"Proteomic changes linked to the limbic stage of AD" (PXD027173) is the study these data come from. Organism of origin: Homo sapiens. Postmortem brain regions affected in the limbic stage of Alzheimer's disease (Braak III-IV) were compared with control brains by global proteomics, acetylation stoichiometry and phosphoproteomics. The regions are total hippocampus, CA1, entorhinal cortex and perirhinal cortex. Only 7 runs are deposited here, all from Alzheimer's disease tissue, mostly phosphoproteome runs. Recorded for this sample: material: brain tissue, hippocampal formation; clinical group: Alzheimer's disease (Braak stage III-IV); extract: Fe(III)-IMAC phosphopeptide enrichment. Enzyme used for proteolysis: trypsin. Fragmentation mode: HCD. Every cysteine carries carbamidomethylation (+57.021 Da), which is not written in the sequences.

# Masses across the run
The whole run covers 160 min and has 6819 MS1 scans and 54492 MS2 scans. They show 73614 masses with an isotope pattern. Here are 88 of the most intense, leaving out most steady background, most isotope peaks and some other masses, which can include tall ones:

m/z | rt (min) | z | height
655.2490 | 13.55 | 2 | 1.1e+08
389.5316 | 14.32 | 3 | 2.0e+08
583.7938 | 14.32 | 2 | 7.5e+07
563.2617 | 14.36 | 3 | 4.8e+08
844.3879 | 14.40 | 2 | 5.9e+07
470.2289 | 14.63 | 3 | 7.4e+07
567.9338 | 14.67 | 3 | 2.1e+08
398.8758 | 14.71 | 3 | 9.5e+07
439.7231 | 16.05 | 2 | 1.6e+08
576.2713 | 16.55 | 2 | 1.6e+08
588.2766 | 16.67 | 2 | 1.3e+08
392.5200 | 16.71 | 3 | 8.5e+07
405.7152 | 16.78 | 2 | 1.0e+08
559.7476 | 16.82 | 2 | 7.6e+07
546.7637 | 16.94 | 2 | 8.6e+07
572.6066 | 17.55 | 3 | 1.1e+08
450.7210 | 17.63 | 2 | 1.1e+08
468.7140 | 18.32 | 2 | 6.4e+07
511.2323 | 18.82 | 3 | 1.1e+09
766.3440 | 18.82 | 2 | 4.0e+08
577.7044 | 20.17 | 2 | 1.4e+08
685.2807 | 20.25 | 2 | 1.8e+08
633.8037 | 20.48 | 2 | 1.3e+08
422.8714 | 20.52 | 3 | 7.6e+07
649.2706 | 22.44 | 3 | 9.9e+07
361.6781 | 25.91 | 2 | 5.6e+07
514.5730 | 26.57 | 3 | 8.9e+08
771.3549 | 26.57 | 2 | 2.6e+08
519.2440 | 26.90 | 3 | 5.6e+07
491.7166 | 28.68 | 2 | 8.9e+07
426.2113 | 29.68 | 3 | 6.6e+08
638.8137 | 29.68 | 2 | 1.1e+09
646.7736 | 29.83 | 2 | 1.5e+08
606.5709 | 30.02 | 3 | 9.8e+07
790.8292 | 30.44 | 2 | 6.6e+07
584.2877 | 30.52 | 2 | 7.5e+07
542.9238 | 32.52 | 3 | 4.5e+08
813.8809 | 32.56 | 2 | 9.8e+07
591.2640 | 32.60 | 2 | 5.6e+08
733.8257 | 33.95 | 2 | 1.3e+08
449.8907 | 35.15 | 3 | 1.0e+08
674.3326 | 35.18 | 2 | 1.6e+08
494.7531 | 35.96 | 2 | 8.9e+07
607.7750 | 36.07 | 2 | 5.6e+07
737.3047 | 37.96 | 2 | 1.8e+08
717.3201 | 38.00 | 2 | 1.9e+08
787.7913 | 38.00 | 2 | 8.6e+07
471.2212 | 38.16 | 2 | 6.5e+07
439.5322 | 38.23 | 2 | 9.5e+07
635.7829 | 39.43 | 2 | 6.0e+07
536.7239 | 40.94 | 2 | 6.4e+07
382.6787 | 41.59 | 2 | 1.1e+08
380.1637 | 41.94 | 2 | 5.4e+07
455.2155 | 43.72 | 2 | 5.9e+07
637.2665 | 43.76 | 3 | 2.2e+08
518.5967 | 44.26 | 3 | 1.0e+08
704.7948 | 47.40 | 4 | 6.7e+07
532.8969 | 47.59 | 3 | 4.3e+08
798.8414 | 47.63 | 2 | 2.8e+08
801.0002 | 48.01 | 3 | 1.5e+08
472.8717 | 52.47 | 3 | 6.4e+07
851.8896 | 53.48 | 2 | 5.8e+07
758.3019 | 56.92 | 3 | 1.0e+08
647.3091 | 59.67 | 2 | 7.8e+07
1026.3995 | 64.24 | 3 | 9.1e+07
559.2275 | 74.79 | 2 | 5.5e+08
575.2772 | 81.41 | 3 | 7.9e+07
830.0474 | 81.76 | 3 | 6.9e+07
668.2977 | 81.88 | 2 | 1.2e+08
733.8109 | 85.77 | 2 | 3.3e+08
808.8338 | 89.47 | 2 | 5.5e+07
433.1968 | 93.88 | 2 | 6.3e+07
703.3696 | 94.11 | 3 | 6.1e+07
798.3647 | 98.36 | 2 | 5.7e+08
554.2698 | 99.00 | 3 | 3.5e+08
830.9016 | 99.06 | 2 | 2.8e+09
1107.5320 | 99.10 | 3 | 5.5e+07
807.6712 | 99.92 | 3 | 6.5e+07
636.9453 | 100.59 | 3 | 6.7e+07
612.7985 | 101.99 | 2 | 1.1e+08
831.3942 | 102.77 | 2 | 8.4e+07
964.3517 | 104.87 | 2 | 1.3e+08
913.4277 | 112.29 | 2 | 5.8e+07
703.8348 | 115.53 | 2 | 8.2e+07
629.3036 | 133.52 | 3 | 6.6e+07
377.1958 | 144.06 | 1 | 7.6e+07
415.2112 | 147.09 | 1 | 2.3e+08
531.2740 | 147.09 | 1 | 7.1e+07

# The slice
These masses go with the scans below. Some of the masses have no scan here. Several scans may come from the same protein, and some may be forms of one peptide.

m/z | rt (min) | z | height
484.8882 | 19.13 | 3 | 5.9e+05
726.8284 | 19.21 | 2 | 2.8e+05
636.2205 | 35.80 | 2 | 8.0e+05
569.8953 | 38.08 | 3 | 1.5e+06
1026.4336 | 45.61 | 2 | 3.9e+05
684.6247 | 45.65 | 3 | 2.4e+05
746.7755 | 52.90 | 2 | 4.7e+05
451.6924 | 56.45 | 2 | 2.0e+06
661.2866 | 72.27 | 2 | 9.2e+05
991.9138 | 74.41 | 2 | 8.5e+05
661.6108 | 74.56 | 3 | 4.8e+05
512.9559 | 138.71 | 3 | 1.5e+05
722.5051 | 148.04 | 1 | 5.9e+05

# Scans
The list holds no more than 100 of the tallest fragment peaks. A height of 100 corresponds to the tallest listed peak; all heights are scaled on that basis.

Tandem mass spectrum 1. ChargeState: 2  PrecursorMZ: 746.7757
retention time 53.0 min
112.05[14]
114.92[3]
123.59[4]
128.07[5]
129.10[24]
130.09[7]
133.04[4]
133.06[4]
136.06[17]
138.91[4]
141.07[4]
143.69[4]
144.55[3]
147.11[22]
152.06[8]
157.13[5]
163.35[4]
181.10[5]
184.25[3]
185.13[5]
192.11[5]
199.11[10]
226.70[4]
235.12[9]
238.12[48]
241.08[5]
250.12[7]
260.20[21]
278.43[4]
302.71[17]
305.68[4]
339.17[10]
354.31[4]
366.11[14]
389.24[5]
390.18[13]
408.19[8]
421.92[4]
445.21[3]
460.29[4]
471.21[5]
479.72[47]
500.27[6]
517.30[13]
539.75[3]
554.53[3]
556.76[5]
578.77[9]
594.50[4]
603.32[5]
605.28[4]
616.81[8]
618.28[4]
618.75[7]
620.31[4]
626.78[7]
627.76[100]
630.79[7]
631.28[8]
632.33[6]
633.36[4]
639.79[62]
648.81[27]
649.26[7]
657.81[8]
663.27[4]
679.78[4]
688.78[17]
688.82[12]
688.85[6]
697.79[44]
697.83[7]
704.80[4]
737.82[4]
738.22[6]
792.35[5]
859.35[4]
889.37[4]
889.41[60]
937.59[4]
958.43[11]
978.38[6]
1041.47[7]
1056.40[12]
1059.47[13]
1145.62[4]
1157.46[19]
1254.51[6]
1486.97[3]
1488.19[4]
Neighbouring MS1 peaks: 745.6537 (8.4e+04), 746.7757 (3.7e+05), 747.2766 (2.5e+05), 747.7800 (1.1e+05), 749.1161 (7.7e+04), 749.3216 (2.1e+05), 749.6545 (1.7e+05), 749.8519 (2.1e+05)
Best candidate: S[Phospho]APTS[Phospho]PCDQEIK
Assignment confidence: 99%
Alternatives: none
From: Protein kinase C epsilon type (PRKCE, Q02156)
Assigned peaks: [(627.76, "y10²⁺"), (889.41, "y7"), (238.12, "b3-H3PO4"), (479.72, "y8-H3PO4²⁺"), (697.79, "precursor-H3PO4²⁺"), (129.10, "y1-H2O"), (147.11, "y1"), (260.20, "y2"), (1157.46, "y9"), (366.11, "internal PTS[Phospho]"), (517.30, "y4"), (1059.47, "y9-H3PO4"), (1056.40, "y8"), (958.43, "y8-H3PO4"), (199.11, "internal PT"), (339.17, "b4-H3PO4"), (578.77, "y10-H3PO4²⁺"), (130.09, "y1-NH3"), (618.75, "y10-H2O²⁺"), (500.27, "y4-NH3"), (738.22, "internal PTS[Phospho]PCD"), (632.33, "y5"), (1254.51, "y10"), (792.35, "y6"), (181.10, "internal PT-H2O"), (389.24, "y3"), (141.07, "b2-H3PO4"), (133.04, "imm. C(cam)"), (663.27, "y11²⁺"), (445.21, "y7²⁺")]

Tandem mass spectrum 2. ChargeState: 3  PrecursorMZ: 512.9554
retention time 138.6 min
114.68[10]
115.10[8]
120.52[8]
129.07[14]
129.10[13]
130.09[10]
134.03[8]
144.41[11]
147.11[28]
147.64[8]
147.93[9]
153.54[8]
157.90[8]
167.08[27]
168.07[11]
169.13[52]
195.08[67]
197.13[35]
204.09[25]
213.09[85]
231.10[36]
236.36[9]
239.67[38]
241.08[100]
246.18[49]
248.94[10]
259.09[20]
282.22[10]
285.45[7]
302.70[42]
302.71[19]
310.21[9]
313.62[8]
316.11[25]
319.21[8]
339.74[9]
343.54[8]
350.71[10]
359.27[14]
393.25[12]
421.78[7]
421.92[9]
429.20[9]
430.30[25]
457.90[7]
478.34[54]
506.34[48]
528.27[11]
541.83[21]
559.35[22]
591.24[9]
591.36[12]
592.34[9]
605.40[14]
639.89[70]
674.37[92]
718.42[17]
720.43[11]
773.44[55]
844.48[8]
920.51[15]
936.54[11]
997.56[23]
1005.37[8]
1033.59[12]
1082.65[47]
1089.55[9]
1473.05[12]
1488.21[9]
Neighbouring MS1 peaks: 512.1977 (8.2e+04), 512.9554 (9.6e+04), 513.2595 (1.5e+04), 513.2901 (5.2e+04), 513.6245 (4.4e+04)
Best candidate: EEPVLT[Dehydrated]LVDEAIVK
Assignment confidence: 85%
Alternatives: none
From: Protein kinase C epsilon type (PRKCE, Q02156)
Assigned peaks: [(241.08, "b2-H2O"), (674.37, "y6"), (639.89, "y12²⁺"), (773.44, "y7"), (246.18, "y2"), (506.34, "internal PVLT[Dehydrated]L"), (1082.65, "y10"), (231.10, "a2"), (147.11, "y1"), (430.30, "y4"), (316.11, "internal DEA"), (559.35, "y5"), (541.83, "y10²⁺"), (259.09, "b2"), (605.40, "internal PVLT[Dehydrated]LV"), (359.27, "y3"), (129.10, "y1-H2O"), (393.25, "internal PVLT[Dehydrated]"), (591.36, "y11²⁺"), (130.09, "y1-NH3"), (429.20, "internal DEAI"), (310.21, "internal PVL"), (1089.55, "b10-H2O")]

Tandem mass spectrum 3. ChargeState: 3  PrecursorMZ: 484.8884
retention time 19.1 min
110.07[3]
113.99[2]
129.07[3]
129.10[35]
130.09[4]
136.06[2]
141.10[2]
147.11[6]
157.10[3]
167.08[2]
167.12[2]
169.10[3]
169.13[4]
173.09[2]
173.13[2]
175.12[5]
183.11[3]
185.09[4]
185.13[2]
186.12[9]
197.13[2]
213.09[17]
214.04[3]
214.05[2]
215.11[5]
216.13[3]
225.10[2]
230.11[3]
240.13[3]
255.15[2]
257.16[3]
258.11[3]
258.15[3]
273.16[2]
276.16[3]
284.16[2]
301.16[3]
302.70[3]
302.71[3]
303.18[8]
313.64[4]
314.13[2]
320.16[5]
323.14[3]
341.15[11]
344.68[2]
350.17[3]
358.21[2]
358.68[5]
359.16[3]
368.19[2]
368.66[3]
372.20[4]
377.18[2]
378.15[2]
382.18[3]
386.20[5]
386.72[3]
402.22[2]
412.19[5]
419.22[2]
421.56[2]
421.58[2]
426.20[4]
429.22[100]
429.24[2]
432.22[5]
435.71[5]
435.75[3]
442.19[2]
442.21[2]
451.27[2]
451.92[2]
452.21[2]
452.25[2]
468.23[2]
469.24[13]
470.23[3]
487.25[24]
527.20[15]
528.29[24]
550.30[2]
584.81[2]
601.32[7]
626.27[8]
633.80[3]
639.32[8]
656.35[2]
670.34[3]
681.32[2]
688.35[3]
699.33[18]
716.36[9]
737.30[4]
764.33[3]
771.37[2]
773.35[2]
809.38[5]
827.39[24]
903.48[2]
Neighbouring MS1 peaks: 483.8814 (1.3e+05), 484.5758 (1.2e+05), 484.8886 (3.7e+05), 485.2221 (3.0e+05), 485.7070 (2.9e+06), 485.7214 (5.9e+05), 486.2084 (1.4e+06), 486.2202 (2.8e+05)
Best candidate: KQETPDQVGS[Phospho]QR
Assignment confidence: 99%
Alternatives: none
From: Protein kinase C epsilon type (PRKCE, Q02156)
Assigned peaks: [(429.22, "y4-H3PO4"), (129.10, "internal VG-CO"), (528.29, "y5-H3PO4"), (827.39, "b7"), (487.25, "b4"), (699.33, "b6"), (213.09, "internal PD"), (527.20, "y4"), (469.24, "b4-H2O"), (341.15, "internal PDQ"), (626.27, "y5"), (303.18, "y2"), (809.38, "b7-H2O"), (386.20, "b3"), (175.12, "y1"), (215.11, "y4-H3PO4²⁺"), (185.09, "b3-NH3²⁺"), (313.64, "y5²⁺"), (372.20, "y3-H3PO4"), (737.30, "y6-NH3"), (240.13, "b2-NH3"), (230.11, "internal QE-CO"), (350.17, "b6²⁺"), (258.11, "internal QE"), (157.10, "internal VG"), (359.16, "internal QET"), (368.66, "y6-H2O²⁺"), (470.23, "b4-NH3"), (257.16, "b2"), (314.13, "internal TPD"), (771.37, "y7-H3PO4"), (358.21, "a3"), (656.35, "y6-H3PO4"), (368.19, "b3-H2O"), (442.19, "internal TPDQ"), (681.32, "b6-H2O")]

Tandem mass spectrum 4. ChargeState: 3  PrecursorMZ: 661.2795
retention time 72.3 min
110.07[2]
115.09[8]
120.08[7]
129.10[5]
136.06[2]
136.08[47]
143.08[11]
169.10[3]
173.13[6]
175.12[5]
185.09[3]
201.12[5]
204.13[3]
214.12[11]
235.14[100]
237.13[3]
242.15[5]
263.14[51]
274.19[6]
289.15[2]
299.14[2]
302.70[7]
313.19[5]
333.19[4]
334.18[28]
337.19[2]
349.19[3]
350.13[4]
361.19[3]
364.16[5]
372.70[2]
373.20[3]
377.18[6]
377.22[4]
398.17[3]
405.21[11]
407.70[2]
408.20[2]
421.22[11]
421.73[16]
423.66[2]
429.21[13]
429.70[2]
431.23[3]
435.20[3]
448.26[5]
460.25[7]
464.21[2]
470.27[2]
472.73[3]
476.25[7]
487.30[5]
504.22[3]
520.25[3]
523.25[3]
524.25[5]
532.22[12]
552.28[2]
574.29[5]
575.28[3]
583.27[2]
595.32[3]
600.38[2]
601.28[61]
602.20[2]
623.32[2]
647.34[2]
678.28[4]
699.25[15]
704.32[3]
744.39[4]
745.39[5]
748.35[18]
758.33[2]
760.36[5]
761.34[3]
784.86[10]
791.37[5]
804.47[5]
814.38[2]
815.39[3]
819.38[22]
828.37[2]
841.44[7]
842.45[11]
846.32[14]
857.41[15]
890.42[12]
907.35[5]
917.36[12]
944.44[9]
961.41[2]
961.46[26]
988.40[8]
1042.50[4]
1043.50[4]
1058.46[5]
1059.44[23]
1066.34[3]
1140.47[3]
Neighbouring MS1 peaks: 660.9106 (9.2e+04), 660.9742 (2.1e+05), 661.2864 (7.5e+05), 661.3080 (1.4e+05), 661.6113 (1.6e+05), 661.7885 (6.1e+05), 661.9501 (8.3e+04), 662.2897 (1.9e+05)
Best candidate: AASS[Phospho]PDGQLMSPGENGEVR
Assignment confidence: 75%
Alternatives: AAS[Phospho]SPDGQLMSPGENGEVR (prob. 15%)
The site of the modification is ambiguous.
From: Protein kinase C epsilon type (PRKCE, Q02156)
Assigned peaks for the first candidate: [(857.41, "y8"), (429.21, "y8²⁺"), (143.08, "b2"), (784.86, "y15-NH3²⁺"), (944.44, "y9"), (115.09, "a2"), (460.25, "y4"), (274.19, "y2"), (175.12, "y1"), (907.35, "b9"), (760.36, "y7"), (1058.46, "y10-NH3"), (574.29, "y5"), (472.73, "y9²⁺"), (299.14, "b4-H3PO4"), (464.21, "y9-NH3²⁺")]

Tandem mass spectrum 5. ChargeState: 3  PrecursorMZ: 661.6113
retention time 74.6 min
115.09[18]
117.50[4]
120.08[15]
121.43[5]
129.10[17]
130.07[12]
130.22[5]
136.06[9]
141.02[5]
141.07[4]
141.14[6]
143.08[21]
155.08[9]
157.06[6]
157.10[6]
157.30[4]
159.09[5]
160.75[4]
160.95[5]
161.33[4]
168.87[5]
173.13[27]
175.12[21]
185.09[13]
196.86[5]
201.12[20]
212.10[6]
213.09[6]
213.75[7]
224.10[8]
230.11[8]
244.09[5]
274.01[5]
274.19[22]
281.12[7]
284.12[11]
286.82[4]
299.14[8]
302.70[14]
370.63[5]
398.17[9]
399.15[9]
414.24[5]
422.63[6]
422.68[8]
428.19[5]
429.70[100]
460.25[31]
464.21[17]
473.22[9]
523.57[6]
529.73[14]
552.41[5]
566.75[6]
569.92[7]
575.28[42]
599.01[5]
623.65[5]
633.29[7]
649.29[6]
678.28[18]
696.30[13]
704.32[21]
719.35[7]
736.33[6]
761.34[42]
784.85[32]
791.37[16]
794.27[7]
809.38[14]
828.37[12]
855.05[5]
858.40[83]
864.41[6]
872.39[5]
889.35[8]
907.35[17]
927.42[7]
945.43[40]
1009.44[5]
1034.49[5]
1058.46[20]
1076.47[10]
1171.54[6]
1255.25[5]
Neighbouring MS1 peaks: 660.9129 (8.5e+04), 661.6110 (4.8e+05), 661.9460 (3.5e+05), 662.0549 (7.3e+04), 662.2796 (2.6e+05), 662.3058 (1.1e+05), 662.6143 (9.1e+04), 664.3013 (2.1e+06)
Best candidate: AASS[Phospho]PDGQLMSPGEN[Deamidated]GEVR
Assignment confidence: 85%
Alternatives: none
From: Protein kinase C epsilon type (PRKCE, Q02156)
Assigned peaks: [(429.70, "y8²⁺"), (858.40, "y8"), (575.28, "y5"), (761.34, "y7"), (945.43, "y9"), (784.85, "y15-H2O²⁺"), (460.25, "y4"), (274.19, "y2"), (704.32, "y6"), (175.12, "y1"), (143.08, "b2"), (1058.46, "y10-H2O"), (115.09, "a2"), (464.21, "y9-H2O²⁺"), (907.35, "b9"), (529.73, "y10-H2O²⁺"), (809.38, "b9-H3PO4"), (185.09, "internal SP"), (696.30, "b8-H3PO4"), (828.37, "y16-H3PO4²⁺"), (284.12, "internal PGE"), (1076.47, "y10"), (155.08, "internal PG"), (399.15, "internal PGEN[Deamidated]"), (398.17, "internal PDGQ"), (473.22, "y9²⁺"), (299.14, "b4-H3PO4"), (230.11, "b3"), (889.35, "b9-H2O"), (927.42, "y9-H2O"), (794.27, "b8"), (212.10, "b3-H2O"), (213.09, "internal PD"), (736.33, "y14-H2O²⁺"), (1171.54, "y11-H2O"), (157.10, "internal SP-CO")]

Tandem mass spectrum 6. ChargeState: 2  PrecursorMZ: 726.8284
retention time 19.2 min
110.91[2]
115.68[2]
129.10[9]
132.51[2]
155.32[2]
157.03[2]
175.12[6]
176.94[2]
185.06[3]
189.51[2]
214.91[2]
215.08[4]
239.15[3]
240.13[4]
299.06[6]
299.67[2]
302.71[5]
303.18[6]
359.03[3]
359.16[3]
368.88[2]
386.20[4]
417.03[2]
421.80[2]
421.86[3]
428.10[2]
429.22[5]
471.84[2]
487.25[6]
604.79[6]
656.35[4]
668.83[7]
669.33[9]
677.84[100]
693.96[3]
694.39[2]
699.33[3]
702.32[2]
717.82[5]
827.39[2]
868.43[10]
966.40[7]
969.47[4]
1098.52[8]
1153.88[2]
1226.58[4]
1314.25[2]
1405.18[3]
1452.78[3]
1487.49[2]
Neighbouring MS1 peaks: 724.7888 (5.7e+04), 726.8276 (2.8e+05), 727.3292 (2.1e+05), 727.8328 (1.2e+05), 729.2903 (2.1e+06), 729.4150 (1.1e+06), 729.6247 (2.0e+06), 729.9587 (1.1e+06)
The same neutral mass as scan 3, at another charge and at about the same time. The peaks in common include scan 3's b3, b4, b6, b7, y1 and y2.
Best candidate: KQETPDQVGS[Phospho]QR
Assignment confidence: 99%
Alternatives: none
From: Protein kinase C epsilon type (PRKCE, Q02156)
Assigned peaks: [(677.84, "precursor-H3PO4²⁺"), (868.43, "y8-H3PO4"), (1098.52, "y10-H3PO4"), (966.40, "y8"), (175.12, "y1"), (303.18, "y2"), (487.25, "b4"), (717.82, "precursor-H2O²⁺"), (429.22, "y4-H3PO4"), (1226.58, "y11-H3PO4"), (240.13, "b2-NH3"), (969.47, "y9-H3PO4"), (386.20, "b3"), (656.35, "y6-H3PO4"), (239.15, "b2-H2O"), (699.33, "b6"), (359.16, "internal QET"), (827.39, "b7")]

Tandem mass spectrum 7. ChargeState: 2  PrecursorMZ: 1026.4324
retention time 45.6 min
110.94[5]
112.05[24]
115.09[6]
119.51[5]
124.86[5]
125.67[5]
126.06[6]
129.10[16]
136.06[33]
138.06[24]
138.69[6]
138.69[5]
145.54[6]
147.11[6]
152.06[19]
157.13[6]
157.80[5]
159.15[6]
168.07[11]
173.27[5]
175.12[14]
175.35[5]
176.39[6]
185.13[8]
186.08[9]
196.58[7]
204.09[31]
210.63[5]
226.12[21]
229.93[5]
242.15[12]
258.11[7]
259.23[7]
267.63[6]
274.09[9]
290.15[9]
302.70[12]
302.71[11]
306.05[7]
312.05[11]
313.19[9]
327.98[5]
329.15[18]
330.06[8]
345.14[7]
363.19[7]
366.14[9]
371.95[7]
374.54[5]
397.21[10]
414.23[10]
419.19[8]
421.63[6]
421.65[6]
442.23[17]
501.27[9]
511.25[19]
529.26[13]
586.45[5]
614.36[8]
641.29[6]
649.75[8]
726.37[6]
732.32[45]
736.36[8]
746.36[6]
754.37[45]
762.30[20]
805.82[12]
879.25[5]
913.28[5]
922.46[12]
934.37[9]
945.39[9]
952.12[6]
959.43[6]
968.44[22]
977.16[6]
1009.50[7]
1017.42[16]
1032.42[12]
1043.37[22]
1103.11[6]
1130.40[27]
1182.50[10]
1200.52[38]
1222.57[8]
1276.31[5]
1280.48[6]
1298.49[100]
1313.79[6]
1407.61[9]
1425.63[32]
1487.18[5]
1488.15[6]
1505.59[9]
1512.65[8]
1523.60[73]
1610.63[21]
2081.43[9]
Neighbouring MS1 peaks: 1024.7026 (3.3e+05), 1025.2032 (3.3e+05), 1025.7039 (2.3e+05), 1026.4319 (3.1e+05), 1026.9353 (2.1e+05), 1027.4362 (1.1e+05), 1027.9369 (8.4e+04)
Best candidate: IAGAESPQPASGSS[Phospho]PSEEDR
Assignment confidence: 90%
Alternatives: IAGAESPQPASGS[Phospho]SPSEEDR (prob. 10%)
The site of the modification is ambiguous.
From: Protein kinase C epsilon type (PRKCE, Q02156)
Assigned peaks for the first candidate: [(1298.49, "y12"), (1523.60, "y14"), (732.32, "y6"), (754.37, "b8"), (1200.52, "y12-H3PO4"), (1425.63, "y14-H3PO4"), (1130.40, "y10"), (1043.37, "y9"), (1610.63, "y15"), (226.12, "internal PQ"), (762.30, "y14²⁺"), (511.25, "b6-H2O"), (329.15, "internal AGAE"), (442.23, "b5"), (1017.42, "precursor-H2O²⁺"), (175.12, "y1"), (529.26, "b6"), (242.15, "b3"), (1032.42, "y10-H3PO4"), (805.82, "y15²⁺"), (922.46, "b10"), (414.23, "a5"), (290.15, "y2"), (313.19, "b4"), (501.27, "a6"), (934.37, "y18²⁺"), (945.39, "y9-H3PO4"), (1505.59, "y14-H2O"), (1512.65, "y15-H3PO4"), (419.19, "y3"), (1222.57, "b14-H3PO4"), (736.36, "b8-H2O"), (185.13, "b2"), (649.75, "y12²⁺"), (258.11, "internal GAE"), (345.14, "internal GAES"), (1009.50, "b11"), (1280.48, "y12-H2O"), (157.13, "a2"), (726.37, "a8")]

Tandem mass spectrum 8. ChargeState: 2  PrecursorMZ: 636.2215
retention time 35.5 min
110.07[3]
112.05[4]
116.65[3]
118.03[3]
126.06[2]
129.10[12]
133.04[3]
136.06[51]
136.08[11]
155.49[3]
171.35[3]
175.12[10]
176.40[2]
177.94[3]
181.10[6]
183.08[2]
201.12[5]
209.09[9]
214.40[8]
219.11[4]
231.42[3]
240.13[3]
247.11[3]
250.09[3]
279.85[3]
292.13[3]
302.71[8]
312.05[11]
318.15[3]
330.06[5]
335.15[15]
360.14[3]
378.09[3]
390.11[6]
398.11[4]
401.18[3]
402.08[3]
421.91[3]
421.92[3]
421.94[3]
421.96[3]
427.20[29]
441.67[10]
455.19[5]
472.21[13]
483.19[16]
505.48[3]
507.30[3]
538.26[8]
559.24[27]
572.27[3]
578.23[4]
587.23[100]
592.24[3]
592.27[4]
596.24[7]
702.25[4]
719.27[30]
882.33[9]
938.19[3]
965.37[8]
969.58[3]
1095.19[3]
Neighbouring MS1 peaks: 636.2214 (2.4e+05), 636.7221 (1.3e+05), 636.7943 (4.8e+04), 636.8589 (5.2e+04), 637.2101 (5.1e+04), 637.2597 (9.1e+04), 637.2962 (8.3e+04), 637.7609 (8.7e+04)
Best candidate: [Gln->pyro-Glu]-QPT[Phospho]YCSHCR
Assignment confidence: 99%
Alternatives: none
From: Protein kinase C epsilon type (PRKCE, Q02156) (or a close relative)
Assigned peaks: [(587.23, "precursor-H3PO4²⁺"), (719.27, "y5"), (559.24, "y4"), (483.19, "y7-H3PO4²⁺"), (335.15, "y2"), (472.21, "y3"), (136.08, "imm. Y"), (441.67, "y6²⁺"), (175.12, "y1"), (882.33, "y6"), (209.09, "b2"), (965.37, "y7-H3PO4"), (390.11, "b3"), (181.10, "a2"), (455.19, "b4-H3PO4"), (702.25, "b6-H3PO4"), (292.13, "b3-H3PO4"), (360.14, "y5²⁺"), (110.07, "imm. H"), (133.04, "imm. C(cam)")]

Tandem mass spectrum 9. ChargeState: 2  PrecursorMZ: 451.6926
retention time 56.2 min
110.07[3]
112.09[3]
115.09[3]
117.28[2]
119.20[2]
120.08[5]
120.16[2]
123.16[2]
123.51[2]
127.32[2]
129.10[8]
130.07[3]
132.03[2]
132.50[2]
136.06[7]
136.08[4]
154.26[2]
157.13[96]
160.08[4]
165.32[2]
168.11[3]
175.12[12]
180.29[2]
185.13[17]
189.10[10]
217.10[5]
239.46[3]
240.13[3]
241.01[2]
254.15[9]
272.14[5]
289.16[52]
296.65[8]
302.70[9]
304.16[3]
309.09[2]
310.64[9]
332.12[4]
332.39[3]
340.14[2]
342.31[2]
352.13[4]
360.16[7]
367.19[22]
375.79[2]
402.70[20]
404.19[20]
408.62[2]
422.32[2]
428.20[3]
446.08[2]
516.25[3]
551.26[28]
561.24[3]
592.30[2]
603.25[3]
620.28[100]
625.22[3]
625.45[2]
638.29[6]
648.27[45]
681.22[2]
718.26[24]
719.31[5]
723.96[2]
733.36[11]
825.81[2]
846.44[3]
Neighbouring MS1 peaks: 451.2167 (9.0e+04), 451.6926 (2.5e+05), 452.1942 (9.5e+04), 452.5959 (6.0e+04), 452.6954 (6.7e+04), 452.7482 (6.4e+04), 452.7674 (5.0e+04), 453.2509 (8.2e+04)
Best candidate: ALS[Phospho]FDNR
Assignment confidence: 99%
Alternatives: none
From: Protein kinase C epsilon type (PRKCE, Q02156)
Assigned peaks: [(620.28, "y5-H3PO4"), (157.13, "a2"), (289.16, "y2"), (551.26, "y4"), (718.26, "y5"), (367.19, "y6-H3PO4²⁺"), (404.19, "y3"), (402.70, "precursor-H3PO4²⁺"), (185.13, "b2"), (175.12, "y1"), (733.36, "y6-H3PO4"), (254.15, "b3-H3PO4"), (310.64, "y5-H3PO4²⁺"), (120.08, "imm. F"), (272.14, "y2-NH3"), (352.13, "b3"), (516.25, "b5-H3PO4"), (112.09, "imm. R-NH3")]

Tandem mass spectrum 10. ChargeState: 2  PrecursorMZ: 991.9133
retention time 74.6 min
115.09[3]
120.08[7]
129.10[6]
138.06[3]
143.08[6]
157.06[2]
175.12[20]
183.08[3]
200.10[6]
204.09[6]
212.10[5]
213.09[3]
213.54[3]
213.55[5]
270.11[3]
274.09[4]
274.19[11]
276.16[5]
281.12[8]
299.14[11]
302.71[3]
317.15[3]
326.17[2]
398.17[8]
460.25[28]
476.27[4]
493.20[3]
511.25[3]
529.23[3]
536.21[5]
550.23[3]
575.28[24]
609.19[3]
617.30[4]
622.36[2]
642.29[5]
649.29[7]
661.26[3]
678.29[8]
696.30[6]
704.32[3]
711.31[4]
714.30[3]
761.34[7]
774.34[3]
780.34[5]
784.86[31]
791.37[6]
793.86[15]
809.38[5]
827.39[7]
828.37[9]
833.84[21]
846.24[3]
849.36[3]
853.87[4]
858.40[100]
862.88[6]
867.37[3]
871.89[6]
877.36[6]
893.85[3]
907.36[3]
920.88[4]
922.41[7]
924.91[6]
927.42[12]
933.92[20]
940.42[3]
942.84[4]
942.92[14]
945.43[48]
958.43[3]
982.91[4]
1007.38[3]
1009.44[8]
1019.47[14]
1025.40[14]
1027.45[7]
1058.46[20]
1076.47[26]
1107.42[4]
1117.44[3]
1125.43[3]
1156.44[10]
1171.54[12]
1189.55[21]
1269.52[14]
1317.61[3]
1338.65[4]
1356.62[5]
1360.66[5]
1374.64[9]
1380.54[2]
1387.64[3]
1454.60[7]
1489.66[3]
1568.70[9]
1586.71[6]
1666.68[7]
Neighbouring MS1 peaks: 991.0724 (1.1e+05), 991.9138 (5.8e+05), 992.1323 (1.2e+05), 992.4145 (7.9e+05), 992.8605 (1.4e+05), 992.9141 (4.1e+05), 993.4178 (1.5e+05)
Same neutral mass as scan 5, at another charge and at about the same time. A modification may sit on another residue here, which would move the fragments between the two sites. The peaks in common include that scan's b2, y1, y2, y4, y5, y6, y7 and y8.
Best candidate: AASSPDGQLMS[Phospho]PGEN[Deamidated]GEVR
Assignment confidence: 90%
Alternatives: none
From: Protein kinase C epsilon type (PRKCE, Q02156)
Assigned peaks: [(858.40, "y8"), (784.86, "y15-H3PO4²⁺"), (460.25, "y4"), (575.28, "y5"), (833.84, "y15²⁺"), (1058.46, "y10-H3PO4"), (175.12, "y1"), (1025.40, "y9"), (942.92, "precursor-H3PO4²⁺"), (1269.52, "y11"), (1171.54, "y11-H3PO4"), (927.42, "y9-H3PO4"), (299.14, "b4-H2O"), (274.19, "y2"), (1156.44, "y10"), (828.37, "y16-H3PO4²⁺"), (1568.70, "y15-H3PO4"), (398.17, "internal PDGQ"), (1027.45, "b11-H3PO4"), (1454.60, "y13"), (1666.68, "y15"), (761.34, "y7"), (827.39, "b9"), (877.36, "y16²⁺"), (143.08, "b2"), (871.89, "y17-H3PO4²⁺"), (696.30, "b8-H2O"), (642.29, "internal PDGQLM"), (1356.62, "y13-H3PO4"), (212.10, "b3-H2O"), (809.38, "b9-H2O"), (1107.42, "b11-H2O"), (982.91, "precursor-H2O²⁺"), (920.88, "y17²⁺"), (511.25, "internal PDGQL"), (940.42, "b10-H2O"), (115.09, "a2"), (213.09, "internal PD"), (317.15, "b4"), (958.43, "b10"), (1125.43, "b11"), (529.23, "b6"), (714.30, "b8"), (270.11, "internal PDG"), (704.32, "y6"), (1007.38, "y9-H2O"), (1380.54, "y12-NH3")]

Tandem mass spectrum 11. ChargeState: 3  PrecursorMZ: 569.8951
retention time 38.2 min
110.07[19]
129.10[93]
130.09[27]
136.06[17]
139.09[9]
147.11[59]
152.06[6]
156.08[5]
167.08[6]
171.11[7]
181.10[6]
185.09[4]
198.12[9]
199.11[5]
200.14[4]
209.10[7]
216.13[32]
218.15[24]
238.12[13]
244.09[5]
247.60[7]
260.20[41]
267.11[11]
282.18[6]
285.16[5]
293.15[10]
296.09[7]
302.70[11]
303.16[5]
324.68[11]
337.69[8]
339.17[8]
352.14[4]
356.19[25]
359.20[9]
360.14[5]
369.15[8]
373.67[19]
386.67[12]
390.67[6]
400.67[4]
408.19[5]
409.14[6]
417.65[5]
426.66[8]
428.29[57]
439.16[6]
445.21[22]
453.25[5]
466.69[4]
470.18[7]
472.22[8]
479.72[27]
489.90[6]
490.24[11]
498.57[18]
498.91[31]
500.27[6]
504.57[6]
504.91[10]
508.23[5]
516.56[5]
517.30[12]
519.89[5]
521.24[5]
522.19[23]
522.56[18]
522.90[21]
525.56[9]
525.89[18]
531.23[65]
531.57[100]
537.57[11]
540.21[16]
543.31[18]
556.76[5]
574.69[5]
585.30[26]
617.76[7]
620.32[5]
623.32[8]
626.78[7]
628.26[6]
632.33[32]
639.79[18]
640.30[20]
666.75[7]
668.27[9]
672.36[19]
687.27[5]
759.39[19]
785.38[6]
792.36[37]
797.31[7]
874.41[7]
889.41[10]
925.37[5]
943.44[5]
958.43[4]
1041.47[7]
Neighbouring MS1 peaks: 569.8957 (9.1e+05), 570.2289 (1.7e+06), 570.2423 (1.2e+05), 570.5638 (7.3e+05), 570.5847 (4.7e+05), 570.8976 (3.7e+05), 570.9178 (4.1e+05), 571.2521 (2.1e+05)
Compared with scan 1, the neutral mass is about 215.13 Da heavier. The peaks in common include scan 1's y1, y2, y4, y5, y6, y7 and y7²⁺.
Best candidate: SKS[Phospho]APTS[Phospho]PCDQEIK
Assignment confidence: 90%
Alternatives: none
From: Protein kinase C epsilon type (PRKCE, Q02156)
Assigned peaks: [(129.10, "y1-H2O"), (147.11, "y1"), (260.20, "y2"), (792.36, "y6"), (632.33, "y5"), (216.13, "b2"), (479.72, "y8-H3PO4²⁺"), (130.09, "y1-NH3"), (356.19, "b4-H3PO4"), (445.21, "y7²⁺"), (517.30, "y4"), (267.11, "b5-H2O²⁺"), (889.41, "y7"), (198.12, "b2-H2O"), (500.27, "y4-NH3"), (199.11, "b2-NH3"), (285.16, "b3-H3PO4"), (453.25, "b5-H3PO4"), (958.43, "y8-H3PO4")]

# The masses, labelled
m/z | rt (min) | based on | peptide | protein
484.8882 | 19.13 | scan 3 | KQETPDQVGS[Phospho]QR | PRKCE
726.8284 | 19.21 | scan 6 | KQETPDQVGS[Phospho]QR | PRKCE
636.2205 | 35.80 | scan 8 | [Gln->pyro-Glu]-QPT[Phospho]YCSHCR | PRKCE (or a close relative)
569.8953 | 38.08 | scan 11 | SKS[Phospho]APTS[Phospho]PCDQEIK | PRKCE
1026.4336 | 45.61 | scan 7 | IAGAESPQPASGSS[Phospho]PSEEDR (site uncertain) | PRKCE
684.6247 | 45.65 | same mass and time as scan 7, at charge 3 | IAGAESPQPASGSS[Phospho]PSEEDR (site uncertain) | PRKCE
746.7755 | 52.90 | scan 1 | S[Phospho]APTS[Phospho]PCDQEIK | PRKCE
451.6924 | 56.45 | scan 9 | ALS[Phospho]FDNR | PRKCE
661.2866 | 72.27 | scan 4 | AASS[Phospho]PDGQLMSPGENGEVR (site uncertain) | PRKCE
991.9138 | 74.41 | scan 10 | AASSPDGQLMS[Phospho]PGEN[Deamidated]GEVR | PRKCE
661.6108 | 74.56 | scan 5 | AASS[Phospho]PDGQLMSPGEN[Deamidated]GEVR | PRKCE
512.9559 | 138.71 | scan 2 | EEPVLT[Dehydrated]LVDEAIVK | PRKCE
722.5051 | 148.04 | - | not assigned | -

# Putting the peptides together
- Scans 1, 2, 3, 4, 5, 6, 7, 8, 9, 10 and 11: 8 peptides of Protein kinase C epsilon type (PRKCE, Q02156). These scans cover residues 179-187, 225-236, 324-357, 366-372, 378-396 and 705-718 of its 737 residues. 1 of the peptides could also come from a close relative.